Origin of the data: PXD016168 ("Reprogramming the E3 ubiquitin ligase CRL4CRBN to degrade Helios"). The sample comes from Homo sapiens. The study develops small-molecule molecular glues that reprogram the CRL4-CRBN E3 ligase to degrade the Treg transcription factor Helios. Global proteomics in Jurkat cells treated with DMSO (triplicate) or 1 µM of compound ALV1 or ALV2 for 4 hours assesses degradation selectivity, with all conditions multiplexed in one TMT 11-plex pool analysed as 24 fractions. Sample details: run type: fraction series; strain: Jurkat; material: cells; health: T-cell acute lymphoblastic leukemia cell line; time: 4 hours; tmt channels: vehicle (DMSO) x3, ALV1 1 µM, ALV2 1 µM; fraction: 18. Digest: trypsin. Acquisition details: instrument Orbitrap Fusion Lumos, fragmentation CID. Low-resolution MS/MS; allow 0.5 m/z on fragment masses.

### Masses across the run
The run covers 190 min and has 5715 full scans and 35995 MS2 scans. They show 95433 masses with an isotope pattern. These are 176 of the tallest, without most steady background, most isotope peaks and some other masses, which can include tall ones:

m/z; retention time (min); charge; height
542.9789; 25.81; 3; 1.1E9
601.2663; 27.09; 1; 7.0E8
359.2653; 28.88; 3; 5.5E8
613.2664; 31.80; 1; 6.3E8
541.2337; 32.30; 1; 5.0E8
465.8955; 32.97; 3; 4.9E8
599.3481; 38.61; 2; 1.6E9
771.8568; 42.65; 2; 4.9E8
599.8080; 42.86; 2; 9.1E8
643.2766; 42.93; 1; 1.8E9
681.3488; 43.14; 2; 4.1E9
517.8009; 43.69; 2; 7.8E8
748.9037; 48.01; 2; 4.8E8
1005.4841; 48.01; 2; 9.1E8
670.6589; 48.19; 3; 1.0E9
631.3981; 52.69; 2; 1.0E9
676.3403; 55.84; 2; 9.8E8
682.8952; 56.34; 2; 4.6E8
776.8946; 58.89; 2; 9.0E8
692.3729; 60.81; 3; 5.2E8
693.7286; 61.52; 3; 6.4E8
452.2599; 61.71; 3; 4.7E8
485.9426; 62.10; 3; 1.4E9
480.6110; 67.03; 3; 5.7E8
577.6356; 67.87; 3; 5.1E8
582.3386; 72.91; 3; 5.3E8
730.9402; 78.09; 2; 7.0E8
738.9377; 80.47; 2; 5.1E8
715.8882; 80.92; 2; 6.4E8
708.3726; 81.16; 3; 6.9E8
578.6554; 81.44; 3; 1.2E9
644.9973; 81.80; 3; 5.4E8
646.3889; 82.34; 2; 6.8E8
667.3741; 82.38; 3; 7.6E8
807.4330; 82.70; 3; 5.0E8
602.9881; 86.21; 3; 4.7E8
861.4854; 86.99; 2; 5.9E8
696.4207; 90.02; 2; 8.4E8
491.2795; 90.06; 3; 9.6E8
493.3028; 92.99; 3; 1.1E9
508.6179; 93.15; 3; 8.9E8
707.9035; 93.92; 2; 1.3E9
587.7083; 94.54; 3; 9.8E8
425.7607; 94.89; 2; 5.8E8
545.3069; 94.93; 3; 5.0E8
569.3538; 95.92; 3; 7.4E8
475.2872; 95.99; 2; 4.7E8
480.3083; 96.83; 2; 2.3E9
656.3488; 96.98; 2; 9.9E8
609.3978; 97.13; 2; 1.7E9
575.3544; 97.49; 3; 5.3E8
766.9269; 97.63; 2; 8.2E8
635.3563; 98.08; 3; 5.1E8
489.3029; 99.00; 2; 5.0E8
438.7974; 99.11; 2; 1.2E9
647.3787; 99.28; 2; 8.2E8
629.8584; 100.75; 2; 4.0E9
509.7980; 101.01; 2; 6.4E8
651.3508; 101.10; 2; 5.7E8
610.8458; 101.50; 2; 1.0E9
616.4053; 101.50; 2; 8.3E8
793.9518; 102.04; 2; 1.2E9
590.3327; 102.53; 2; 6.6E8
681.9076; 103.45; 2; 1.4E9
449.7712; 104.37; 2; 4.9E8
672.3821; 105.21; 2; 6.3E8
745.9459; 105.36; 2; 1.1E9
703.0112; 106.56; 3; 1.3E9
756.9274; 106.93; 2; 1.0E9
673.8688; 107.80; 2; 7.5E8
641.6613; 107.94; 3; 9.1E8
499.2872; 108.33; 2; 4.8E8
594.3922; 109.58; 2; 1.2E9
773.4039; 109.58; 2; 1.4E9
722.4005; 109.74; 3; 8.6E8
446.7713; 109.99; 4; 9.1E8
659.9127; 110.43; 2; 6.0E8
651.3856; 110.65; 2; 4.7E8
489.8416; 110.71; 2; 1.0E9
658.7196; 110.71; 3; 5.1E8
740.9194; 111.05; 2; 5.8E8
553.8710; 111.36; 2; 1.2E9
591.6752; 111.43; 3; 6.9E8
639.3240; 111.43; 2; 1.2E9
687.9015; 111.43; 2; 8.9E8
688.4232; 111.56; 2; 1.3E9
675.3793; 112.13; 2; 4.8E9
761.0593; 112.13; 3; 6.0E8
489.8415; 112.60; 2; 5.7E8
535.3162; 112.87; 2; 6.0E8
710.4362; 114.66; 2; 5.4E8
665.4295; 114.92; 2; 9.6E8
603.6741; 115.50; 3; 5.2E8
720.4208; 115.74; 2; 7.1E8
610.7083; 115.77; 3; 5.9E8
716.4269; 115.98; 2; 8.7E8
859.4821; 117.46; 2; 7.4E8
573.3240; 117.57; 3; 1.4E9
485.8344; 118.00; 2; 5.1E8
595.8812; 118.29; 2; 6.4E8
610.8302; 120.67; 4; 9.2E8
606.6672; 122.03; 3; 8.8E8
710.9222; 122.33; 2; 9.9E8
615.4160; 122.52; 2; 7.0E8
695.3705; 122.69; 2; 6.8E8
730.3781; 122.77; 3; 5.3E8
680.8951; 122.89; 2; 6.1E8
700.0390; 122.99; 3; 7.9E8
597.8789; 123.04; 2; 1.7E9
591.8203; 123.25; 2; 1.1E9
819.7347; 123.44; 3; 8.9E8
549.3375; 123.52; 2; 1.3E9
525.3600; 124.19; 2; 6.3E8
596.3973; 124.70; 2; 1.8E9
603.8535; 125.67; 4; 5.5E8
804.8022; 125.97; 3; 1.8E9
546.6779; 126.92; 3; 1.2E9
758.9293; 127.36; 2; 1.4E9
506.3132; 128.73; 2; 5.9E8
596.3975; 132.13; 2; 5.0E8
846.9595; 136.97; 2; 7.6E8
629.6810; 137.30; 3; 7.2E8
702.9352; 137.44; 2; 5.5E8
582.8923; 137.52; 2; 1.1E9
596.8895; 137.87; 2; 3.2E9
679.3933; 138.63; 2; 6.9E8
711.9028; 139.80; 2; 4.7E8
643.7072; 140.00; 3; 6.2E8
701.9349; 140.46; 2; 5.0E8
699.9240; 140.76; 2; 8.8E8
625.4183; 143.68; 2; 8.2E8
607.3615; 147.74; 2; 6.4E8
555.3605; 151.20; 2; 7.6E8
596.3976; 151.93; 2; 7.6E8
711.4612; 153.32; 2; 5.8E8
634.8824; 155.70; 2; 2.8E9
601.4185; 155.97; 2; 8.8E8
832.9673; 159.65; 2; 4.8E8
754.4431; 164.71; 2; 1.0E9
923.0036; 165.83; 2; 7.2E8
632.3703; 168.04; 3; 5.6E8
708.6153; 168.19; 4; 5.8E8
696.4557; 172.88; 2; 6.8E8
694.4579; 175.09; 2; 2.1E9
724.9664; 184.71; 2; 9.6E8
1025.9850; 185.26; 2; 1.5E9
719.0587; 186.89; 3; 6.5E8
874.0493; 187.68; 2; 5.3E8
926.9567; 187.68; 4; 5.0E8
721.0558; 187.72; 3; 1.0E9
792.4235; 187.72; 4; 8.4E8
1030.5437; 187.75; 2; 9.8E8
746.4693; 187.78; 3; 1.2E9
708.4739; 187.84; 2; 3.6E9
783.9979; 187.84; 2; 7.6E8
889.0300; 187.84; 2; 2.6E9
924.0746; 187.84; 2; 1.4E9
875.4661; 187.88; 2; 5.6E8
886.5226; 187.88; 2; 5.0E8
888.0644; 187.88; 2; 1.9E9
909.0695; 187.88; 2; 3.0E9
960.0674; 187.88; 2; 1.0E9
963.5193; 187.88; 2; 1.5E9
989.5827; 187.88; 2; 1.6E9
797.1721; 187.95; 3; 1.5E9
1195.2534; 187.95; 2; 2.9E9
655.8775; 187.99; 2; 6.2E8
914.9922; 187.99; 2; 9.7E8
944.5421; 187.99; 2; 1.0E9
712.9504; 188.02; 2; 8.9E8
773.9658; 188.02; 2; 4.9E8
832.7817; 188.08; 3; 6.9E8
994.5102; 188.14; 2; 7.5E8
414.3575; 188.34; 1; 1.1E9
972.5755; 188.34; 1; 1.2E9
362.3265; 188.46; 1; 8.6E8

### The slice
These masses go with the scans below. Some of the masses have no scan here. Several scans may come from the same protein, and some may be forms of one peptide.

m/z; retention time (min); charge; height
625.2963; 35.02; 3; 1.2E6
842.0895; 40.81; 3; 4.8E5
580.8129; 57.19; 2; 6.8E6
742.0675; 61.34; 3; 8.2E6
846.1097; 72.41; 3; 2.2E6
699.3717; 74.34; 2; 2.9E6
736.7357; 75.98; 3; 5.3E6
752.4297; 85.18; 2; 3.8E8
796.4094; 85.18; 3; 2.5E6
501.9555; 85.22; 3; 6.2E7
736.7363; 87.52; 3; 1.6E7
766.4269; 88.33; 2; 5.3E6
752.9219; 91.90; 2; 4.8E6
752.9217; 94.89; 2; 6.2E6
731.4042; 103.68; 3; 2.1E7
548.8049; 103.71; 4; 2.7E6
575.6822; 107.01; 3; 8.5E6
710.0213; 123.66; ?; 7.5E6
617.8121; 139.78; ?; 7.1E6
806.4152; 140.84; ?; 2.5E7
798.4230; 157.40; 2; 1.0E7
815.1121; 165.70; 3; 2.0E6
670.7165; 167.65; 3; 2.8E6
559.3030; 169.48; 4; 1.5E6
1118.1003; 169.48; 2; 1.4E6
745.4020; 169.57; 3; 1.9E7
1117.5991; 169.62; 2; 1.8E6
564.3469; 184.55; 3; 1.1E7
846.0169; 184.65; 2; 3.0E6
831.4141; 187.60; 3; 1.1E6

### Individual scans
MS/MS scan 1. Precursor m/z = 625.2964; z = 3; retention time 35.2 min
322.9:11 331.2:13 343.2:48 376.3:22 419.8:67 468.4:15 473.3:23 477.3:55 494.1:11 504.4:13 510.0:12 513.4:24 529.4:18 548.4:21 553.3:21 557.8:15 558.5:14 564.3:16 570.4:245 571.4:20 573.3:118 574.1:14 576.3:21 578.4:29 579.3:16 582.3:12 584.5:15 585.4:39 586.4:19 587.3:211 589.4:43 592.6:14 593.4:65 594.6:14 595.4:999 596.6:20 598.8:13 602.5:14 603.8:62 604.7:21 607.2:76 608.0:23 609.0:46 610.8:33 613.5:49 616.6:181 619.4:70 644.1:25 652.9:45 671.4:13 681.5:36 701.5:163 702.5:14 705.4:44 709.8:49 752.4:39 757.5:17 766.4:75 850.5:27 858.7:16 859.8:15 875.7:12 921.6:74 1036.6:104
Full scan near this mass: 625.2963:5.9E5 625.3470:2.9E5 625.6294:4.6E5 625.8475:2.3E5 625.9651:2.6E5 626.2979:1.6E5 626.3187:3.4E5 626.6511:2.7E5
Candidate: [TMT6plex]-GGTMETDDHMGGIPAR - 99%
Ion assignments: [(343.2, "y3"), (513.4, "y5"), (570.4, "y6"), (701.5, "y7"), (419.8, "y8^2+"), (585.4, "y11^2+"), (576.3, "b4"), (705.4, "b5"), (921.6, "b7"), (1036.6, "b8"), (587.3, "b9^2+"), (652.9, "b10^2+"), (681.5, "b11^2+"), (709.8, "b12^2+"), (850.5, "b15^2+"), (571.4, "y6 iso1"), (702.5, "y7 iso1")]

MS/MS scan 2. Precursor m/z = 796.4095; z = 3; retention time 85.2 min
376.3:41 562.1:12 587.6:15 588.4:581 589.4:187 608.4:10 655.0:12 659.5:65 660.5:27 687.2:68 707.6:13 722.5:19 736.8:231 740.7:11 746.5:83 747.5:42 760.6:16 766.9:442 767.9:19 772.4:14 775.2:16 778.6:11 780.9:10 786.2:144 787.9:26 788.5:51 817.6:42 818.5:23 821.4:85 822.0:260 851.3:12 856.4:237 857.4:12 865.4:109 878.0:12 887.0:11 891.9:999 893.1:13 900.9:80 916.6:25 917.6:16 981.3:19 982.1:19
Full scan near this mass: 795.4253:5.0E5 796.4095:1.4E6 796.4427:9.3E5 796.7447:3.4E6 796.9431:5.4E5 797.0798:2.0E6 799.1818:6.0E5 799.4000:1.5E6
Candidate: [TMT6plex]-FLHENEDEEVVASAPDK[TMT6plex] - 90%
Ion assignments: [(376.3, "y1"), (588.4, "y3"), (659.5, "y4"), (746.5, "y5"), (817.6, "y6"), (916.6, "y7"), (687.2, "b9^2+"), (736.8, "b10^2+"), (786.2, "b11^2+"), (821.4, "b12^2+"), (865.4, "b13^2+"), (900.9, "b14^2+"), (856.4, "b13-H2O^2+ or b13-NH3^2+"), (891.9, "b14-H2O^2+ or b14-NH3^2+"), (589.4, "y3 iso1"), (660.5, "y4 iso1"), (747.5, "y5 iso1"), (818.5, "y6 iso1"), (917.6, "y7 iso1")]

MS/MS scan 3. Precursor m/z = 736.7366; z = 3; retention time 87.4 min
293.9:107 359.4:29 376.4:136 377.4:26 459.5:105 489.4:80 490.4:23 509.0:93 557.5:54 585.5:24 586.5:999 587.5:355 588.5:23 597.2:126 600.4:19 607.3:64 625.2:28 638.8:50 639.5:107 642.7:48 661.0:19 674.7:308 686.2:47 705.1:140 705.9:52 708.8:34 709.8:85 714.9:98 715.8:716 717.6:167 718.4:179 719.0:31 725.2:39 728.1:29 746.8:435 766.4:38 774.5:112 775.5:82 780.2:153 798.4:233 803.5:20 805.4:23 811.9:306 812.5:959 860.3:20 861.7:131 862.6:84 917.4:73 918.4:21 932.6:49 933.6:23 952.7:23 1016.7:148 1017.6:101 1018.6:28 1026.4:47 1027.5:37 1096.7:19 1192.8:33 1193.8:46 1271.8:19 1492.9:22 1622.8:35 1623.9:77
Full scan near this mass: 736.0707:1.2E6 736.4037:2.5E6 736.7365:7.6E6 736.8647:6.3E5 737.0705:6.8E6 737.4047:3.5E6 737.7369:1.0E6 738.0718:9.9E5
Candidate: [TMT6plex]-RPM[Oxidation]ASEVPYASGMPIK[TMT6plex] - 99%
Ion assignments: [(376.4, "y1"), (489.4, "y2"), (586.5, "y3"), (293.9, "y3^2+"), (717.6, "y4"), (774.5, "y5"), (861.7, "y6"), (932.6, "y7"), (1192.8, "y9"), (597.2, "y9^2+"), (459.5, "b6^2+"), (1016.7, "b7"), (509.0, "b7^2+"), (557.5, "b8^2+"), (638.8, "b9^2+"), (674.7, "b10^2+"), (746.8, "b12^2+"), (1622.8, "b13"), (811.9, "b13^2+"), (377.4, "y1 iso1"), (490.4, "y2 iso1"), (587.5, "y3 iso1"), (862.6, "y6 iso1"), (933.6, "y7 iso1"), (1017.6, "b7 iso1")]

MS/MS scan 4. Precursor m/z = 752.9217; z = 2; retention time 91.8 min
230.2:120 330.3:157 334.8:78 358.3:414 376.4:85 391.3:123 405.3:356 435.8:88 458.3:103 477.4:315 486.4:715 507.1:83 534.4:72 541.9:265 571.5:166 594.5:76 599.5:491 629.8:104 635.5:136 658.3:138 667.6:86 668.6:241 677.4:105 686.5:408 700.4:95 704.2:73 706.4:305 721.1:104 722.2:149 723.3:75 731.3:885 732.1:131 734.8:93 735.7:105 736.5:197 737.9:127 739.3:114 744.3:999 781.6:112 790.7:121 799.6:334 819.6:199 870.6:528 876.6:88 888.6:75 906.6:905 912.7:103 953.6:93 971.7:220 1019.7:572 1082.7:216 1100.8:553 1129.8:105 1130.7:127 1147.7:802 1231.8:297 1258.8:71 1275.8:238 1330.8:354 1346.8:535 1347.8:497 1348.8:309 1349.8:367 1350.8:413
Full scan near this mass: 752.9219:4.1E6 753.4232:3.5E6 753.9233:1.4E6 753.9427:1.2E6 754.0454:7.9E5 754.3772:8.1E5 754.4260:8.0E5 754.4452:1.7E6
Candidate: [TMT6plex]-QQISLATQ[Deamidated]MVR - 99%
Ion assignments: [(405.3, "y3"), (534.4, "y4"), (635.5, "y5"), (706.4, "y6"), (819.6, "y7"), (906.6, "y8"), (1019.7, "y9"), (1147.7, "y10"), (358.3, "b1"), (486.4, "b2"), (599.5, "b3"), (686.5, "b4"), (799.6, "b5"), (870.6, "b6"), (971.7, "b7"), (1100.8, "b8"), (1231.8, "b9"), (1330.8, "b10"), (888.6, "y8-H2O"), (1129.8, "y10-H2O"), (1130.7, "y10-NH3"), (668.6, "b4-H2O"), (781.6, "b5-H2O"), (953.6, "b7-H2O"), (1082.7, "b8-H2O"), (330.3, "a1"), (458.3, "a2"), (571.5, "a3"), (744.3, "prec-H2O^2+")]

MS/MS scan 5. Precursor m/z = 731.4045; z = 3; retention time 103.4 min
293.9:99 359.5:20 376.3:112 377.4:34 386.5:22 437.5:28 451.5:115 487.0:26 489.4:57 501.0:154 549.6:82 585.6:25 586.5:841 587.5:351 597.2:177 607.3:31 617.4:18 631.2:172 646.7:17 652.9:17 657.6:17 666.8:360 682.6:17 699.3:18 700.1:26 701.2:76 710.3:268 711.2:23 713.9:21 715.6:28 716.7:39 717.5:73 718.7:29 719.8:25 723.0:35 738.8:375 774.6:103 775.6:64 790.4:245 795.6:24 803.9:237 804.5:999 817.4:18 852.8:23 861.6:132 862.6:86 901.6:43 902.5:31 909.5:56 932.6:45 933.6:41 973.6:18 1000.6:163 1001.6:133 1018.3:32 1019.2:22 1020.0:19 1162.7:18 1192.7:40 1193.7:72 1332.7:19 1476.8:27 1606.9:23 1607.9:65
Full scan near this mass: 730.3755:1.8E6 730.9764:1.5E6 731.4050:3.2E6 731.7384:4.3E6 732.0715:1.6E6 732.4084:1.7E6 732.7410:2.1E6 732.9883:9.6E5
Compared with scan 3, the neutral mass is about 16.00 Da lighter. Shared peaks include scan 3's y3, y3^2+, y4, y5, y6, y7, y9 and y9^2+. Moved by the same mass, divided by the ion's charge: scan 3's b6^2+ to 451.5, b7 to 1000.6, b7^2+ to 501.0, b8^2+ to 549.6, b9^2+ to 631.2.
Candidate: [TMT6plex]-RPMASEVPYASGMPIK[TMT6plex] - 99%
Ion assignments: [(376.3, "y1"), (489.4, "y2"), (586.5, "y3"), (293.9, "y3^2+"), (717.5, "y4"), (774.6, "y5"), (861.6, "y6"), (932.6, "y7"), (1192.7, "y9"), (597.2, "y9^2+"), (790.4, "y13^2+"), (901.6, "b6"), (451.5, "b6^2+"), (1000.6, "b7"), (501.0, "b7^2+"), (549.6, "b8^2+"), (631.2, "b9^2+"), (666.8, "b10^2+"), (710.3, "b11^2+"), (738.8, "b12^2+"), (1606.9, "b13"), (803.9, "b13^2+"), (377.4, "y1 iso1"), (587.5, "y3 iso1"), (718.7, "y4 iso1"), (775.6, "y5 iso1"), (862.6, "y6 iso1"), (902.5, "b6 iso1")]

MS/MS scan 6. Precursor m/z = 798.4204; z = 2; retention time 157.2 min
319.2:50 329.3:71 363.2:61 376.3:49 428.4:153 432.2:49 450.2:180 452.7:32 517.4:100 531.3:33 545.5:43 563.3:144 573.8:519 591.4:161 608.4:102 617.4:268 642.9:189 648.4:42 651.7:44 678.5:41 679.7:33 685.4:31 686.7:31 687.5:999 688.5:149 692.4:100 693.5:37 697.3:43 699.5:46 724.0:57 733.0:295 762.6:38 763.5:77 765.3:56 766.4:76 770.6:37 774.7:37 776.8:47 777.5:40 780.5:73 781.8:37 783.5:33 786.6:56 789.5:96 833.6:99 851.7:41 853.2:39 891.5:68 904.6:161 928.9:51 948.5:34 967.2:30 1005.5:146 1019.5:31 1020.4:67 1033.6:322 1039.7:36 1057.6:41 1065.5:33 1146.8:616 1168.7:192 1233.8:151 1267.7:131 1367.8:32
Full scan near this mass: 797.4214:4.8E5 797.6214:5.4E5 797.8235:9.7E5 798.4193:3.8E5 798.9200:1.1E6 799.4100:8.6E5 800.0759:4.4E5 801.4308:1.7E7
Candidate: [TMT6plex]-VVYGGGAAEISC[Carbamidomethyl]AL - 99%
Ion assignments: [(363.2, "y3"), (450.2, "y4"), (563.3, "y5"), (692.4, "y6"), (763.5, "y7"), (891.5, "y9"), (948.5, "y10"), (1005.5, "y11"), (1168.7, "y12"), (1267.7, "y13"), (329.3, "b1"), (428.4, "b2"), (591.4, "b3"), (648.4, "b4"), (762.6, "b6"), (833.6, "b7"), (904.6, "b8"), (1033.6, "b9"), (1146.8, "b10"), (1233.8, "b11"), (687.5, "b5-H2O"), (789.5, "prec-H2O^2+"), (688.5, "b5-H2O iso1"), (693.5, "y6 iso1")]

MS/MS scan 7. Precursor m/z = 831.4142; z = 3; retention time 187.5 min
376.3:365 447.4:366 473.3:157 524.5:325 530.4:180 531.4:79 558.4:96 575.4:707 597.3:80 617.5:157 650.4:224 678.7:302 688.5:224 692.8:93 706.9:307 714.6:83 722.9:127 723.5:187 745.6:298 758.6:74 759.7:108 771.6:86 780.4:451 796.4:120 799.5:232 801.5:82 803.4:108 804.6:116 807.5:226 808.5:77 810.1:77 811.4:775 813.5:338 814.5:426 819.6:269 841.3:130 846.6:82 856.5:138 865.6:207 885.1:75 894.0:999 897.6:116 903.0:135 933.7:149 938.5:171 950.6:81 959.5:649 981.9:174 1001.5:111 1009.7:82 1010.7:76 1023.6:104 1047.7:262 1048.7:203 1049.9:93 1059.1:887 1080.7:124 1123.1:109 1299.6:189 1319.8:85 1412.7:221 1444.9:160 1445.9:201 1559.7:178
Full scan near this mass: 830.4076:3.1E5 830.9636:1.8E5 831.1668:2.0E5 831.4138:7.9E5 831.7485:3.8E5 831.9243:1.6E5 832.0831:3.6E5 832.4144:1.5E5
Candidate: [TMT6plex]-SIFDDDM[Oxidation]DDIFSTGIQAK[TMT6plex] - 99%
Ion assignments: [(376.3, "y1"), (447.4, "y2"), (575.4, "y3"), (688.5, "y4"), (745.6, "y5"), (846.6, "y6"), (933.7, "y7"), (1080.7, "y8"), (597.3, "y9^2+"), (807.5, "b5"), (1299.6, "b9"), (650.4, "b9^2+"), (1412.7, "b10"), (706.9, "b10^2+"), (1559.7, "b11"), (780.4, "b11^2+"), (903.0, "b14^2+"), (959.5, "b15^2+"), (1059.1, "b17^2+"), (558.4, "y3-NH3"), (771.6, "b11-H2O^2+"), (865.6, "b13-H2O^2+"), (894.0, "b14-H2O^2+"), (808.5, "b5 iso1")]

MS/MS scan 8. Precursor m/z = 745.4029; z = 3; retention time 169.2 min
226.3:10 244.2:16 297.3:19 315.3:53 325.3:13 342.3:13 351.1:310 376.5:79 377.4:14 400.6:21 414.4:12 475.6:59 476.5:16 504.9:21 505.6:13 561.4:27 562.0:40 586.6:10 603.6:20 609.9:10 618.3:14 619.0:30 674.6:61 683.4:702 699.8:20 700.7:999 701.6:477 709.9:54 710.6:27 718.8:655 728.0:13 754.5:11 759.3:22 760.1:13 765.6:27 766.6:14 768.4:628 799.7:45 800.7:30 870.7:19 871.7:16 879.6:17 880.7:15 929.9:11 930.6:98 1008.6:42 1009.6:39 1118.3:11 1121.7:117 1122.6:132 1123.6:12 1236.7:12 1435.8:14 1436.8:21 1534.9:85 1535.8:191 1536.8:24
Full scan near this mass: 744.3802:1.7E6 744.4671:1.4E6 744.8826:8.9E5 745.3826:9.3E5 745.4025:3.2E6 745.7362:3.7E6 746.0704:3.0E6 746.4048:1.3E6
Candidate: [TMT6plex]-DFC[Carbamidomethyl]LNEINEAVPQVK[TMT6plex] - 99%
Ion assignments: [(376.5, "y1"), (475.6, "y2"), (603.6, "y3"), (700.7, "y4"), (351.1, "y4^2+"), (799.7, "y5"), (400.6, "y5^2+"), (765.6, "b4"), (879.6, "b5"), (1008.6, "b6"), (504.9, "b6^2+"), (1121.7, "b7"), (561.4, "b7^2+"), (1435.8, "b10"), (1534.9, "b11"), (377.4, "y1 iso1"), (476.5, "y2 iso1"), (701.6, "y4 iso1"), (766.6, "b4 iso1"), (800.7, "y5 iso1")]

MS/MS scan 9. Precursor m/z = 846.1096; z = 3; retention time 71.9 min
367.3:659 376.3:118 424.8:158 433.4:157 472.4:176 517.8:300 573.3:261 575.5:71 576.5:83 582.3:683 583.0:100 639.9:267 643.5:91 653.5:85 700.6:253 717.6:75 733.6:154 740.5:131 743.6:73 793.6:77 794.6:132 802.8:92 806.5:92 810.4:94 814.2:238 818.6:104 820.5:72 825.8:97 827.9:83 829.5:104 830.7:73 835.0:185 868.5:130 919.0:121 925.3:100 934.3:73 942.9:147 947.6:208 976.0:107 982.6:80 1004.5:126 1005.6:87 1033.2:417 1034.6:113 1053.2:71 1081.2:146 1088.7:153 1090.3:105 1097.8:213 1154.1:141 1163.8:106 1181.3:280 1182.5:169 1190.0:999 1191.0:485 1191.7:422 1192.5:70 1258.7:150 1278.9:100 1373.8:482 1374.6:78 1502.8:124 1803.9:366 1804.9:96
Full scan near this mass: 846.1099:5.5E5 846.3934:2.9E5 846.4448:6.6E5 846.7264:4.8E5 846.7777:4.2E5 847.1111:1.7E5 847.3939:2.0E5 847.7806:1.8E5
Candidate: [TMT6plex]-LEGGGGPAGGFEDEGEDK[TMT6plex]K[TMT6plex] - 99%
Ion assignments: [(376.3, "y1"), (733.6, "y2"), (367.3, "y2^2+"), (424.8, "y3^2+"), (1034.6, "y5"), (1163.8, "y6"), (582.3, "y6^2+"), (1278.9, "y7"), (639.9, "y7^2+"), (806.5, "y10^2+"), (835.0, "y11^2+"), (919.0, "y13^2+"), (947.6, "y14^2+"), (976.0, "y15^2+"), (1004.5, "y16^2+"), (1033.2, "y17^2+"), (1097.8, "y18^2+"), (472.4, "b2"), (643.5, "b5"), (700.6, "b6"), (868.5, "b8"), (982.6, "b10"), (1258.7, "b12"), (1373.8, "b13"), (1502.8, "b14"), (1803.9, "b17"), (1081.2, "b18^2+"), (1088.7, "y18-H2O^2+"), (1374.6, "b13 iso1"), (1804.9, "b17 iso1")]

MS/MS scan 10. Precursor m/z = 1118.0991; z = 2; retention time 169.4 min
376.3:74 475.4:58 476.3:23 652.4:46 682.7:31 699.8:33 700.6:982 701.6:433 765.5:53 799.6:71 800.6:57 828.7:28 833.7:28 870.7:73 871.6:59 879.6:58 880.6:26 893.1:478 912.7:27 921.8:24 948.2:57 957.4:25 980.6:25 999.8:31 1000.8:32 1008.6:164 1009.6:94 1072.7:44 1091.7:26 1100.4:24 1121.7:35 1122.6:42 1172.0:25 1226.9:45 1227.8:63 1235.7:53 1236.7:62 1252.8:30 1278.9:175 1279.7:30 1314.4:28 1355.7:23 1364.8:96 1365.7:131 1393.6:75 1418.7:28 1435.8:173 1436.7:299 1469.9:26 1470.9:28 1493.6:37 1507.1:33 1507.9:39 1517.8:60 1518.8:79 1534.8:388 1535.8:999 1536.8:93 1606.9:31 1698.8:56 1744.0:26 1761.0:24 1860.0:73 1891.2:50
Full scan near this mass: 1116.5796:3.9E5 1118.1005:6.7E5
Candidate: [TMT6plex]-DFC[Carbamidomethyl]LNEINEAVPQVK[TMT6plex] isolated at M+1 - 40%; else [TMT6plex]-DFC[Carbamidomethyl]LN[Deamidated]EINEAVPQVK[TMT6plex] - 35%; else [TMT6plex]-DFC[Carbamidomethyl]LNEIN[Deamidated]EAVPQVK[TMT6plex] - 15%
Ion assignments for the first candidate: [(376.3, "y1"), (475.4, "y2"), (700.6, "y4"), (799.6, "y5"), (870.7, "y6"), (999.8, "y7"), (1226.9, "y9"), (1469.9, "y11"), (652.4, "b3"), (765.5, "b4"), (879.6, "b5"), (1008.6, "b6"), (1121.7, "b7"), (1235.7, "b8"), (1364.8, "b9"), (1435.8, "b10"), (1534.8, "b11"), (1418.7, "b10-NH3"), (1517.8, "b11-NH3"), (980.6, "a6"), (476.3, "y2 iso1"), (701.6, "y4 iso1"), (880.6, "b5 iso1"), (1009.6, "b6 iso1"), (1470.9, "y11 iso1")]

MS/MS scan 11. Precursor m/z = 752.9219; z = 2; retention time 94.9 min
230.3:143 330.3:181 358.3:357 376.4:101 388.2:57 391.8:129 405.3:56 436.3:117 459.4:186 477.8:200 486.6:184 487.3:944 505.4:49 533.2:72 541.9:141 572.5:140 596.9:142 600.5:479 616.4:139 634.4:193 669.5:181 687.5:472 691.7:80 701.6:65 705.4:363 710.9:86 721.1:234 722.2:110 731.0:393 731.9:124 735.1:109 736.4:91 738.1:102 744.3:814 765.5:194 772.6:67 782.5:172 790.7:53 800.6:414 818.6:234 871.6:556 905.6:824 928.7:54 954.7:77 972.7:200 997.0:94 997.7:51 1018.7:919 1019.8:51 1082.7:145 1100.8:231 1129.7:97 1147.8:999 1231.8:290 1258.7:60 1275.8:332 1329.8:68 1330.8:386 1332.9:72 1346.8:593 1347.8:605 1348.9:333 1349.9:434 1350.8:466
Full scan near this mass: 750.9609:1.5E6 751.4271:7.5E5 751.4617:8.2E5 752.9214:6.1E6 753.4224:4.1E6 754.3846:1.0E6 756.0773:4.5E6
Same precursor as scan 4, but 3 min later. A modification may sit on another residue here, which would move the fragments between the two sites. Recurring here: that scan's b1, b8, b9, b10, y3 and y10.
Candidate: [TMT6plex]-QQ[Deamidated]ISLATQMVR - 98%
Ion assignments: [(405.3, "y3"), (533.2, "y4"), (634.4, "y5"), (705.4, "y6"), (818.6, "y7"), (905.6, "y8"), (1018.7, "y9"), (1147.8, "y10"), (358.3, "b1"), (487.3, "b2"), (600.5, "b3"), (687.5, "b4"), (800.6, "b5"), (871.6, "b6"), (972.7, "b7"), (1100.8, "b8"), (1231.8, "b9"), (1330.8, "b10"), (388.2, "y3-NH3"), (616.4, "y5-H2O"), (1129.7, "y10-H2O"), (669.5, "b4-H2O"), (782.5, "b5-H2O"), (954.7, "b7-H2O"), (1082.7, "b8-H2O"), (330.3, "a1"), (459.4, "a2"), (572.5, "a3"), (772.6, "a5"), (744.3, "prec-H2O^2+"), (1019.8, "y9 iso1")]

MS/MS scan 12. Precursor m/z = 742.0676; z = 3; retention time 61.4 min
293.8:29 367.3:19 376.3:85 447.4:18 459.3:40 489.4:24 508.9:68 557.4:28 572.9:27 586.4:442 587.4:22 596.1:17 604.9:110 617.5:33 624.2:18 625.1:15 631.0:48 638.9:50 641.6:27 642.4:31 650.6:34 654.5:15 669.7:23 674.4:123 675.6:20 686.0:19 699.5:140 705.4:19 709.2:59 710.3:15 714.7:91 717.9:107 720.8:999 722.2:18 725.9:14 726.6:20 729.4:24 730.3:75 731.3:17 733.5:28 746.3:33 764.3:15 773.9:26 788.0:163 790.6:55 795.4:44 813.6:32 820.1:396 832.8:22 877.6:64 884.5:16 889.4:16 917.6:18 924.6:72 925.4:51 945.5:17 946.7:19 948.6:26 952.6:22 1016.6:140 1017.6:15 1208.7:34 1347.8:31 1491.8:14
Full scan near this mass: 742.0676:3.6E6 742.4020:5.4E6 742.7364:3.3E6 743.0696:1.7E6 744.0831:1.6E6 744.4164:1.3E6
Against scan 3, the neutral mass is about 15.99 Da heavier. Recurring here: scan 3's b8^2+, b9^2+, b10^2+, b12^2+, y1, y2, y3 and y3^2+. Shifted by that mass, divided by the ion's charge: that scan's b13^2+ to 820.1, y4 to 733.5, y5 to 790.6, y6 to 877.6, y7 to 948.6.
Candidate: [TMT6plex]-RPM[Oxidation]ASEVPYASGM[Oxidation]PIK[TMT6plex] - 99%
Ion assignments: [(376.3, "y1"), (489.4, "y2"), (586.4, "y3"), (293.8, "y3^2+"), (733.5, "y4"), (790.6, "y5"), (877.6, "y6"), (948.6, "y7"), (1208.7, "y9"), (604.9, "y9^2+"), (459.3, "b6^2+"), (1016.6, "b7"), (508.9, "b7^2+"), (557.4, "b8^2+"), (638.9, "b9^2+"), (1347.8, "b10"), (674.4, "b10^2+"), (717.9, "b11^2+"), (1491.8, "b12"), (746.3, "b12^2+"), (820.1, "b13^2+"), (587.4, "y3 iso1"), (1017.6, "b7 iso1")]

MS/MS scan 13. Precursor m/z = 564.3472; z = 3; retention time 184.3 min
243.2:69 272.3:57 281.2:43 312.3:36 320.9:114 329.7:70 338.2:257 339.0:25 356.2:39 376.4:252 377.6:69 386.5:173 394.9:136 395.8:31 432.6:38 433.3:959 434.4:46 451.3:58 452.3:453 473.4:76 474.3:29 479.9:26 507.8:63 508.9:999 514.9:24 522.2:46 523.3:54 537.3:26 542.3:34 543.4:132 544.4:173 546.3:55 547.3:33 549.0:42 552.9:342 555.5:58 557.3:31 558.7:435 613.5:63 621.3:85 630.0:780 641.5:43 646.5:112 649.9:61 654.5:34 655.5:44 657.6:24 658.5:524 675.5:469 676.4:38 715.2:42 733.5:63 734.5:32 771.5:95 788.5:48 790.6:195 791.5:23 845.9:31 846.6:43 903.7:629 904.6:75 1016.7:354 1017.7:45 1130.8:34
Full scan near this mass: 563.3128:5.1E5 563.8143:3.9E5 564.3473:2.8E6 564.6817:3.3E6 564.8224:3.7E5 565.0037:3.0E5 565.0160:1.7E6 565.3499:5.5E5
Candidate: [TMT6plex]-LGFVSGLINQGK[TMT6plex] - 99%
Ion assignments: [(376.4, "y1"), (433.3, "y2"), (675.5, "y4"), (338.2, "y4^2+"), (788.5, "y5"), (394.9, "y5^2+"), (451.3, "y6^2+"), (479.9, "y7^2+"), (523.3, "y8^2+"), (733.5, "b5"), (790.6, "b6"), (903.7, "b7"), (452.3, "b7^2+"), (1016.7, "b8"), (508.9, "b8^2+"), (1130.8, "b9"), (630.0, "b10^2+"), (658.5, "b11^2+"), (543.4, "y3-H2O"), (544.4, "y3-NH3"), (771.5, "y5-NH3"), (621.3, "b10-H2O^2+"), (646.5, "b4 or y10^2+"), (558.7, "prec-H2O^3+"), (434.4, "y2 iso1"), (676.4, "y4 iso1"), (734.5, "b5 iso1"), (791.5, "b6 iso1"), (904.6, "b7 iso1"), (1017.7, "b8 iso1")]

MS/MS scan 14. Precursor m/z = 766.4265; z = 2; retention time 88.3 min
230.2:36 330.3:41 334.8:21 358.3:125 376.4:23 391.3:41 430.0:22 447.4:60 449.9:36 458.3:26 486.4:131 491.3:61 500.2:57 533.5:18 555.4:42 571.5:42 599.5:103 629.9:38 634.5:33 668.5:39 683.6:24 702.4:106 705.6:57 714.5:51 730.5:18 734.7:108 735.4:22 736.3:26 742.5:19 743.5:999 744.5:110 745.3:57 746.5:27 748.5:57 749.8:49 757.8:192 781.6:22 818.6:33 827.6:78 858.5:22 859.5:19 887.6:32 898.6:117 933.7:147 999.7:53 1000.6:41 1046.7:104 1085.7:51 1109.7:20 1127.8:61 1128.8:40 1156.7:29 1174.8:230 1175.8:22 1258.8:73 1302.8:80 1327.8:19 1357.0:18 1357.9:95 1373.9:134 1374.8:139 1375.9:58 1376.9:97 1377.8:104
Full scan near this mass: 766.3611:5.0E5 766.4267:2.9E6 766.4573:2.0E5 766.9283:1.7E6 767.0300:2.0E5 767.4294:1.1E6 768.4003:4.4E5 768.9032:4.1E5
Against scan 11, the neutral mass is about 27.01 Da heavier. The peaks in common include scan 11's b1, y4, y5, y6 and y7. Moved by the same mass: scan 11's b4 to 714.5, b5 to 827.6, b6 to 898.6, b7 to 999.7, b8 to 1127.8.
Candidate: [TMT6plex]-QQIS[Formyl]LATQMVR - 90%
Ion assignments: [(533.5, "y4"), (634.5, "y5"), (705.6, "y6"), (818.6, "y7"), (933.7, "y8"), (1046.7, "y9"), (1174.8, "y10"), (358.3, "b1"), (486.4, "b2"), (599.5, "b3"), (714.5, "b4"), (827.6, "b5"), (898.6, "b6"), (999.7, "b7"), (1127.8, "b8"), (1258.8, "b9"), (1357.9, "b10"), (1156.7, "y10-H2O"), (1109.7, "b8-H2O"), (330.3, "a1"), (571.5, "a3"), (757.8, "prec-H2O^2+"), (1000.6, "b7 iso1"), (1128.8, "b8 iso1"), (1175.8, "y10 iso1")]

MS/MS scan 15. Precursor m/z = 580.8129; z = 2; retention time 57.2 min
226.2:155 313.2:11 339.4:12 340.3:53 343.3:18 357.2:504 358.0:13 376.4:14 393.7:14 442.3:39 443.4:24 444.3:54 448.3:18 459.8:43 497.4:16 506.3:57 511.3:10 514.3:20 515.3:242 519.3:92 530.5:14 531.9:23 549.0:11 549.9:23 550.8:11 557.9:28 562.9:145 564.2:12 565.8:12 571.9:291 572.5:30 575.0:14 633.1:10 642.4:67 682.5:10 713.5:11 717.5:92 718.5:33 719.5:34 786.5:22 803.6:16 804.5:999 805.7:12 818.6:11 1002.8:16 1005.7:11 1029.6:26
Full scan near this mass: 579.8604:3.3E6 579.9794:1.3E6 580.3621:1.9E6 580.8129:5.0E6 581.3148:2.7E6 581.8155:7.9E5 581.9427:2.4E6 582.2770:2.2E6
Candidate: [TMT6plex]-AM[Oxidation]APTSPQI - 99%
Ion assignments: [(357.2, "y3"), (444.3, "y4"), (642.4, "y6"), (519.3, "b3"), (717.5, "b5"), (804.5, "b6"), (1029.6, "b8"), (340.3, "y3-NH3"), (786.5, "b6-H2O"), (571.9, "prec-H2O^2+"), (718.5, "b5 iso1")]

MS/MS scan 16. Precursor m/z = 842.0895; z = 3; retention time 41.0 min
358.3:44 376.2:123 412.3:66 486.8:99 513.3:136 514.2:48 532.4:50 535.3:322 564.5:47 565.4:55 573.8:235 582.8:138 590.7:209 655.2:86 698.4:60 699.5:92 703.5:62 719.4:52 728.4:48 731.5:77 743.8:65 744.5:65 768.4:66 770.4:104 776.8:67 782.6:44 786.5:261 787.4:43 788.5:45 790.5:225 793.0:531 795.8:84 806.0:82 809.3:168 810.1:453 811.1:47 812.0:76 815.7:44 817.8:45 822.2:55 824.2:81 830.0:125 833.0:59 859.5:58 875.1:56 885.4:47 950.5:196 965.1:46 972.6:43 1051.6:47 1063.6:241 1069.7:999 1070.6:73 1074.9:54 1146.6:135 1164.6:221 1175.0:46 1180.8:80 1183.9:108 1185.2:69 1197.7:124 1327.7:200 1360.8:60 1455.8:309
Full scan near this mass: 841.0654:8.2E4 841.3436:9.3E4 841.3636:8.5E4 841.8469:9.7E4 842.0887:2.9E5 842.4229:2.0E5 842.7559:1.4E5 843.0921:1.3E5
Candidate: [TMT6plex]-AGSSGNSC[Carbamidomethyl]ITYQPSVSGEHK[TMT6plex] - 99%
Ion assignments: [(376.2, "y1"), (513.3, "y2"), (699.5, "y4"), (786.5, "y5"), (972.6, "y7"), (486.8, "y7^2+"), (1069.7, "y8"), (535.3, "y8^2+"), (1197.7, "y9"), (1360.8, "y10"), (731.5, "y11^2+"), (532.4, "b4"), (703.5, "b6"), (790.5, "b7"), (950.5, "b8"), (1063.6, "b9"), (1164.6, "b10"), (582.8, "b10^2+"), (1327.7, "b11"), (1455.8, "b12"), (728.4, "b12^2+"), (1051.6, "y8-H2O"), (1180.8, "y9-NH3"), (1146.6, "b10-H2O"), (719.4, "b12-H2O^2+"), (514.2, "y2 iso1"), (787.4, "y5 iso1"), (1070.6, "y8 iso1")]

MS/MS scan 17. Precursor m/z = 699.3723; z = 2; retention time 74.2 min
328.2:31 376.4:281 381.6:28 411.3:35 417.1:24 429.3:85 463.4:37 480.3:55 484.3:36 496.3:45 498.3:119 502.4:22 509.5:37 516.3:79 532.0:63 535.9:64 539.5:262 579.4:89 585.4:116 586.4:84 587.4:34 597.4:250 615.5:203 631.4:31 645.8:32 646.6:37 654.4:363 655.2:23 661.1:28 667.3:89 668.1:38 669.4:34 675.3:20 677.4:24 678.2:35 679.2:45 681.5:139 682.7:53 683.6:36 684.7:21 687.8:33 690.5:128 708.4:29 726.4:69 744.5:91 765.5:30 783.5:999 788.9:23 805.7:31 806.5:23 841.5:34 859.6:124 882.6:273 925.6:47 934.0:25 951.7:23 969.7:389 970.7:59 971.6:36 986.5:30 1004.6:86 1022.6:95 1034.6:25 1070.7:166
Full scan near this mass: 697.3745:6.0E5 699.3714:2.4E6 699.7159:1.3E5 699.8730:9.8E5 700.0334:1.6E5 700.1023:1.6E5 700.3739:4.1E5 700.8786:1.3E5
Candidate: LDVTSVEDYK[TMT6plex] - 99%
Ion assignments: [(376.4, "y1"), (539.5, "y2"), (654.4, "y3"), (783.5, "y4"), (882.6, "y5"), (969.7, "y6"), (1070.7, "y7"), (535.9, "y7^2+"), (585.4, "y8^2+"), (328.2, "b3"), (429.3, "b4"), (516.3, "b5"), (615.5, "b6"), (744.5, "b7"), (859.6, "b8"), (1022.6, "b9"), (765.5, "y4-H2O"), (951.7, "y6-H2O"), (411.3, "b4-H2O"), (498.3, "b5-H2O"), (597.4, "b6-H2O"), (726.4, "b7-H2O"), (841.5, "b8-H2O"), (1004.6, "b9-H2O"), (690.5, "prec-H2O^2+"), (970.7, "y6 iso1")]

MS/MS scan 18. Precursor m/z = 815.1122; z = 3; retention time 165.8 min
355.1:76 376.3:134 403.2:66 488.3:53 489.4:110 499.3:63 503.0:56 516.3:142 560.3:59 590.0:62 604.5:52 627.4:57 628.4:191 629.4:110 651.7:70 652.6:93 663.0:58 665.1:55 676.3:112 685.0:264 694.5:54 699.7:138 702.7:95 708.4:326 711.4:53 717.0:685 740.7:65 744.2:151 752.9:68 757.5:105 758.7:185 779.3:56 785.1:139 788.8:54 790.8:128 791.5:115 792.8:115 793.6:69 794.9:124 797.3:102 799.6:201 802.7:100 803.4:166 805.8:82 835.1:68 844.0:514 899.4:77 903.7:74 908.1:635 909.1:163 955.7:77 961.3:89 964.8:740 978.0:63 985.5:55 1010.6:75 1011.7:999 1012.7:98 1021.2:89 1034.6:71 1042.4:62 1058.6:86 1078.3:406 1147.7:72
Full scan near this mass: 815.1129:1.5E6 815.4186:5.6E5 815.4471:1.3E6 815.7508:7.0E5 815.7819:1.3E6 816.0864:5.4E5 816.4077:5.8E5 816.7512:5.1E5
Candidate: C[Carbamidomethyl]QNILQGNFK[TMT6plex]PDFYLK[TMT6plex] - 99%
Ion assignments: [(376.3, "y1"), (489.4, "y2"), (652.6, "y3"), (799.6, "y4"), (1011.7, "y6"), (685.0, "y7^2+"), (758.7, "y8^2+"), (844.0, "y10^2+"), (908.1, "y11^2+"), (964.8, "y12^2+"), (1021.2, "y13^2+"), (1078.3, "y14^2+"), (403.2, "b3"), (516.3, "b4"), (717.0, "b10^2+"), (978.0, "b14^2+"), (1034.6, "b15^2+"), (835.1, "y10-H2O^2+"), (955.7, "y12-H2O^2+"), (499.3, "b4-NH3"), (1058.6, "b9-NH3"), (488.3, "a4"), (1012.7, "y6 iso1")]

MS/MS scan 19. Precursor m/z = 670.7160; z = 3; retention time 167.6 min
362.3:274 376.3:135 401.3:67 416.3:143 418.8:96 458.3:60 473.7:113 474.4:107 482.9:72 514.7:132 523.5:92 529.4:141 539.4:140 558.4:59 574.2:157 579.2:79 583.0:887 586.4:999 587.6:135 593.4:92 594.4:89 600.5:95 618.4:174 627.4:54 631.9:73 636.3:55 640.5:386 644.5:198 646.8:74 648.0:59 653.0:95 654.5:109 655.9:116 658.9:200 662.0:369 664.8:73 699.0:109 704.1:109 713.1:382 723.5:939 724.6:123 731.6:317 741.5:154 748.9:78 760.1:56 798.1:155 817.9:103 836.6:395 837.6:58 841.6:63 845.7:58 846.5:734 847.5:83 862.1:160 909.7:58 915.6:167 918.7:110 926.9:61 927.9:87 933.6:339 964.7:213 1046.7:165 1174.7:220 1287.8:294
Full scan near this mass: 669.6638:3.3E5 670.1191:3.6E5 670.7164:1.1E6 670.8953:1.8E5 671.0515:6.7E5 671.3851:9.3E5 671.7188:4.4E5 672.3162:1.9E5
Candidate: [TMT6plex]-WTTLN[Deamidated]SLQLHGLQLR - 99%
Ion assignments: [(529.4, "y4"), (586.4, "y5"), (723.5, "y6"), (362.3, "y6^2+"), (836.6, "y7"), (418.8, "y7^2+"), (964.7, "y8"), (482.9, "y8^2+"), (539.4, "y9^2+"), (583.0, "y10^2+"), (640.5, "y11^2+"), (618.4, "b3"), (731.6, "b4"), (846.5, "b5"), (933.6, "b6"), (1046.7, "b7"), (1174.7, "b8"), (1287.8, "b9"), (644.5, "b9^2+"), (713.1, "b10^2+"), (741.5, "b11^2+"), (862.1, "b13^2+"), (918.7, "b14^2+"), (600.5, "b3-H2O"), (915.6, "b6-H2O"), (704.1, "b10-H2O^2+"), (909.7, "b14-H2O^2+"), (416.3, "b1 or y3"), (798.1, "b12^2+ or y14^2+"), (664.8, "prec-H2O^3+"), (587.6, "y5 iso1"), (724.6, "y6 iso1"), (837.6, "y7 iso1"), (847.5, "b5 iso1")]

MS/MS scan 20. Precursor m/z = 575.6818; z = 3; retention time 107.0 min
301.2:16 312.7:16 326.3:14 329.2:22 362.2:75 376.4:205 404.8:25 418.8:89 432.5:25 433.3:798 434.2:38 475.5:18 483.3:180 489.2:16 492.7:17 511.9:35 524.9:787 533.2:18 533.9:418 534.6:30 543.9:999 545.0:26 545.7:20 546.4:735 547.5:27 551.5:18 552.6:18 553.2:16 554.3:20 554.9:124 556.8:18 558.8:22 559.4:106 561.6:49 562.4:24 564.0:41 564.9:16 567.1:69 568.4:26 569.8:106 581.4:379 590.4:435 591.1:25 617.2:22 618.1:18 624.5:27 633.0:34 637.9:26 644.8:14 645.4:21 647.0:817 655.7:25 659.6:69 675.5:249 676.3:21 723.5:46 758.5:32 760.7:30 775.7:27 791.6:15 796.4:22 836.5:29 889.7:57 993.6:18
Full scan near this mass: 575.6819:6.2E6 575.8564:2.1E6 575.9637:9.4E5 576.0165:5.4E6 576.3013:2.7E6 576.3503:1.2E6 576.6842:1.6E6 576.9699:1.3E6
Candidate: [TMT6plex]-Q[Deamidated]QHVIETLIGK[TMT6plex] - 50%; else [TMT6plex]-QQ[Deamidated]HVIETLIGK[TMT6plex] - 45%
Ion assignments for the first candidate: [(376.4, "y1"), (433.3, "y2"), (546.4, "y3"), (659.6, "y4"), (760.7, "y5"), (889.7, "y6"), (624.5, "b3"), (723.5, "b4"), (362.2, "b4^2+"), (836.5, "b5"), (418.8, "b5^2+"), (483.3, "b6^2+"), (533.9, "b7^2+"), (590.4, "b8^2+"), (647.0, "b9^2+"), (524.9, "b7-H2O^2+"), (581.4, "b8-H2O^2+"), (569.8, "prec-H2O^3+"), (434.2, "y2 iso1"), (547.5, "y3 iso1")]

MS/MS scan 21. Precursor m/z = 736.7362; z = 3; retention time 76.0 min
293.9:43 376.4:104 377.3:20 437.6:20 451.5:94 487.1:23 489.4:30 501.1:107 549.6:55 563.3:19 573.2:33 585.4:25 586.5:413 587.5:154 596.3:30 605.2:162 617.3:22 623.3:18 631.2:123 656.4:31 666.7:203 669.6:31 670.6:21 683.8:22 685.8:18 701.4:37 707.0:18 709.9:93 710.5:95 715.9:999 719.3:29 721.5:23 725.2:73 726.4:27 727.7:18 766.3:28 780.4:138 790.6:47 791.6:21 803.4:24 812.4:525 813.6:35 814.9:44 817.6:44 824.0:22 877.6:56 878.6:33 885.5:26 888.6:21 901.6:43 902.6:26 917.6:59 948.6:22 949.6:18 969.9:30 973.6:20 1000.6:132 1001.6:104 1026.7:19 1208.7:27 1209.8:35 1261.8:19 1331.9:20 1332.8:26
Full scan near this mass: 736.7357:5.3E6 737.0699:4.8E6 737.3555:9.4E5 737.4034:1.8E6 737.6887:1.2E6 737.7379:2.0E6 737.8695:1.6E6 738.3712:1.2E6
The same precursor as scan 3, but 11 min earlier. A modification may sit on another residue here, which would move the fragments between the two sites. Shared peaks include scan 3's y1, y2, y3 and y3^2+.
Candidate: [TMT6plex]-RPMASEVPYASGM[Oxidation]PIK[TMT6plex] - 99%
Ion assignments: [(376.4, "y1"), (489.4, "y2"), (586.5, "y3"), (293.9, "y3^2+"), (790.6, "y5"), (877.6, "y6"), (948.6, "y7"), (1208.7, "y9"), (605.2, "y9^2+"), (901.6, "b6"), (451.5, "b6^2+"), (1000.6, "b7"), (501.1, "b7^2+"), (549.6, "b8^2+"), (631.2, "b9^2+"), (1331.9, "b10"), (666.7, "b10^2+"), (709.9, "b11^2+ or y11-H2O^2+"), (377.3, "y1 iso1"), (587.5, "y3 iso1"), (791.6, "y5 iso1"), (878.6, "y6 iso1"), (902.6, "b6 iso1"), (1001.6, "b7 iso1")]

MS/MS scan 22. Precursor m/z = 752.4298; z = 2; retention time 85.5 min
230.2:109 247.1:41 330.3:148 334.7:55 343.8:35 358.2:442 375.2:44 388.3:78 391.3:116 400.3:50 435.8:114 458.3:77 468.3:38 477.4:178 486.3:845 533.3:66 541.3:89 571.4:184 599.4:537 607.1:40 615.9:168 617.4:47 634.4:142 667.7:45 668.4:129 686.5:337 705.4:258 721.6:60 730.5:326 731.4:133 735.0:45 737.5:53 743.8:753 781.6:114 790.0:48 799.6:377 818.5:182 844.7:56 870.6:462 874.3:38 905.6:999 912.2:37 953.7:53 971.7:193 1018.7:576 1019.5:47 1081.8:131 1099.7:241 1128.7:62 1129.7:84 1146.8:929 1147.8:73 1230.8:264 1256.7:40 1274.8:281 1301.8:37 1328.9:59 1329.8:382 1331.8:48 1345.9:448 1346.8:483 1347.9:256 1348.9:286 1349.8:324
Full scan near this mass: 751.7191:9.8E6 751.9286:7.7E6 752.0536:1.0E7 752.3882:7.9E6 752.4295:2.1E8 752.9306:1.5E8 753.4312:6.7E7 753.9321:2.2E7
Against scan 4, this peptide measures about 0.98 Da lighter. Shared peaks include scan 4's b1, b2, b3, b4, b5, b6 and b7.
Candidate: [TMT6plex]-QQISLATQMVR - 99%
Ion assignments: [(533.3, "y4"), (634.4, "y5"), (705.4, "y6"), (818.5, "y7"), (905.6, "y8"), (1018.7, "y9"), (1146.8, "y10"), (358.2, "b1"), (486.3, "b2"), (599.4, "b3"), (686.5, "b4"), (799.6, "b5"), (870.6, "b6"), (971.7, "b7"), (1099.7, "b8"), (1230.8, "b9"), (1329.8, "b10"), (388.3, "y3-NH3"), (617.4, "y5-NH3"), (1128.7, "y10-H2O"), (1129.7, "y10-NH3"), (468.3, "b2-H2O"), (668.4, "b4-H2O"), (781.6, "b5-H2O"), (953.7, "b7-H2O"), (1081.8, "b8-H2O"), (330.3, "a1"), (458.3, "a2"), (571.4, "a3"), (1301.8, "a10"), (743.8, "prec-H2O^2+"), (1019.5, "y9 iso1"), (1147.8, "y10 iso1")]

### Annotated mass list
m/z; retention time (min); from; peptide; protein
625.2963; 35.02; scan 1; [TMT6plex]-GGTMETDDHMGGIPAR; PIP5K1A (or a close relative)
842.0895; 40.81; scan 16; [TMT6plex]-AGSSGNSC[Carbamidomethyl]ITYQPSVSGEHK[TMT6plex]; PIP5K1A
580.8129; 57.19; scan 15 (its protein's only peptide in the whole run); [TMT6plex]-AM[Oxidation]APTSPQI; MRPL9 (rests on one peptide)
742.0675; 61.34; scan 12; [TMT6plex]-RPM[Oxidation]ASEVPYASGM[Oxidation]PIK[TMT6plex]; a variant or close relative of PIP5K1A
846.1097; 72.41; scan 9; [TMT6plex]-LEGGGGPAGGFEDEGEDK[TMT6plex]K[TMT6plex]; ERF
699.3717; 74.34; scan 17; LDVTSVEDYK[TMT6plex]; CCT5
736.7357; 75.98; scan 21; [TMT6plex]-RPMASEVPYASGM[Oxidation]PIK[TMT6plex]; a variant or close relative of PIP5K1A
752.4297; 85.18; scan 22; [TMT6plex]-QQISLATQMVR; CCT5
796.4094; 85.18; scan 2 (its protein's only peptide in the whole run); [TMT6plex]-FLHENEDEEVVASAPDK[TMT6plex]; GTF3C6 (rests on one peptide)
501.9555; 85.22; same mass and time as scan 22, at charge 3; [TMT6plex]-QQISLATQMVR; CCT5
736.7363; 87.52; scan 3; [TMT6plex]-RPM[Oxidation]ASEVPYASGMPIK[TMT6plex]; a variant or close relative of PIP5K1A
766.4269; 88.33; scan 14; [TMT6plex]-QQIS[Formyl]LATQMVR; CCT5
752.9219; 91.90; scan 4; [TMT6plex]-QQISLATQ[Deamidated]MVR; CCT5
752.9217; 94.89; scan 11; [TMT6plex]-QQ[Deamidated]ISLATQMVR; CCT5
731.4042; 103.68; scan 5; [TMT6plex]-RPMASEVPYASGMPIK[TMT6plex]; a variant or close relative of PIP5K1A
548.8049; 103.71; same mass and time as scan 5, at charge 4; [TMT6plex]-RPMASEVPYASGMPIK[TMT6plex]; a variant or close relative of PIP5K1A
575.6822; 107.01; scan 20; [TMT6plex]-Q[Deamidated]QHVIETLIGK[TMT6plex] (site uncertain); CCT5
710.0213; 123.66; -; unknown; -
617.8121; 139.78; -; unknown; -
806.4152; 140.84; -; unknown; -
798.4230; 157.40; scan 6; [TMT6plex]-VVYGGGAAEISC[Carbamidomethyl]AL; CCT5
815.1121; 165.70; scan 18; C[Carbamidomethyl]QNILQGNFK[TMT6plex]PDFYLK[TMT6plex]; GLYR1
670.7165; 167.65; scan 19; [TMT6plex]-WTTLN[Deamidated]SLQLHGLQLR; NSUN2
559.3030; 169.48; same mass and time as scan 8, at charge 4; [TMT6plex]-DFC[Carbamidomethyl]LNEINEAVPQVK[TMT6plex]; GRK3
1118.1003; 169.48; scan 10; [TMT6plex]-DFC[Carbamidomethyl]LNEINEAVPQVK[TMT6plex] isolated at M+1 (uncertain); GRK3
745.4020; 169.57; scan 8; [TMT6plex]-DFC[Carbamidomethyl]LNEINEAVPQVK[TMT6plex]; GRK3
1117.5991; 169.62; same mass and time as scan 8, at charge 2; [TMT6plex]-DFC[Carbamidomethyl]LNEINEAVPQVK[TMT6plex]; GRK3
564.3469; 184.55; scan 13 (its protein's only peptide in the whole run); [TMT6plex]-LGFVSGLINQGK[TMT6plex]; ATP6V0A2 (rests on one peptide)
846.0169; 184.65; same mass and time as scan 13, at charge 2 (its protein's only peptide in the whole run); [TMT6plex]-LGFVSGLINQGK[TMT6plex]; ATP6V0A2 (rests on one peptide)
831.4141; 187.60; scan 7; [TMT6plex]-SIFDDDM[Oxidation]DDIFSTGIQAK[TMT6plex]; WASHC2C

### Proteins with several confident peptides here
- Scans 1, 3, 5, 12, 16 and 21: 3 peptides of Phosphatidylinositol 4-phosphate 5-kinase type-1 alpha (PIP5K1A, Q99755) or of its close relatives.
- Scans 4, 6, 11, 14, 17, 20 and 22: 4 peptides of T-complex protein 1 subunit epsilon (CCT5, P48643). These scans cover residues 266-275, 418-431, 503-513 and 515-525 of its 541 residues.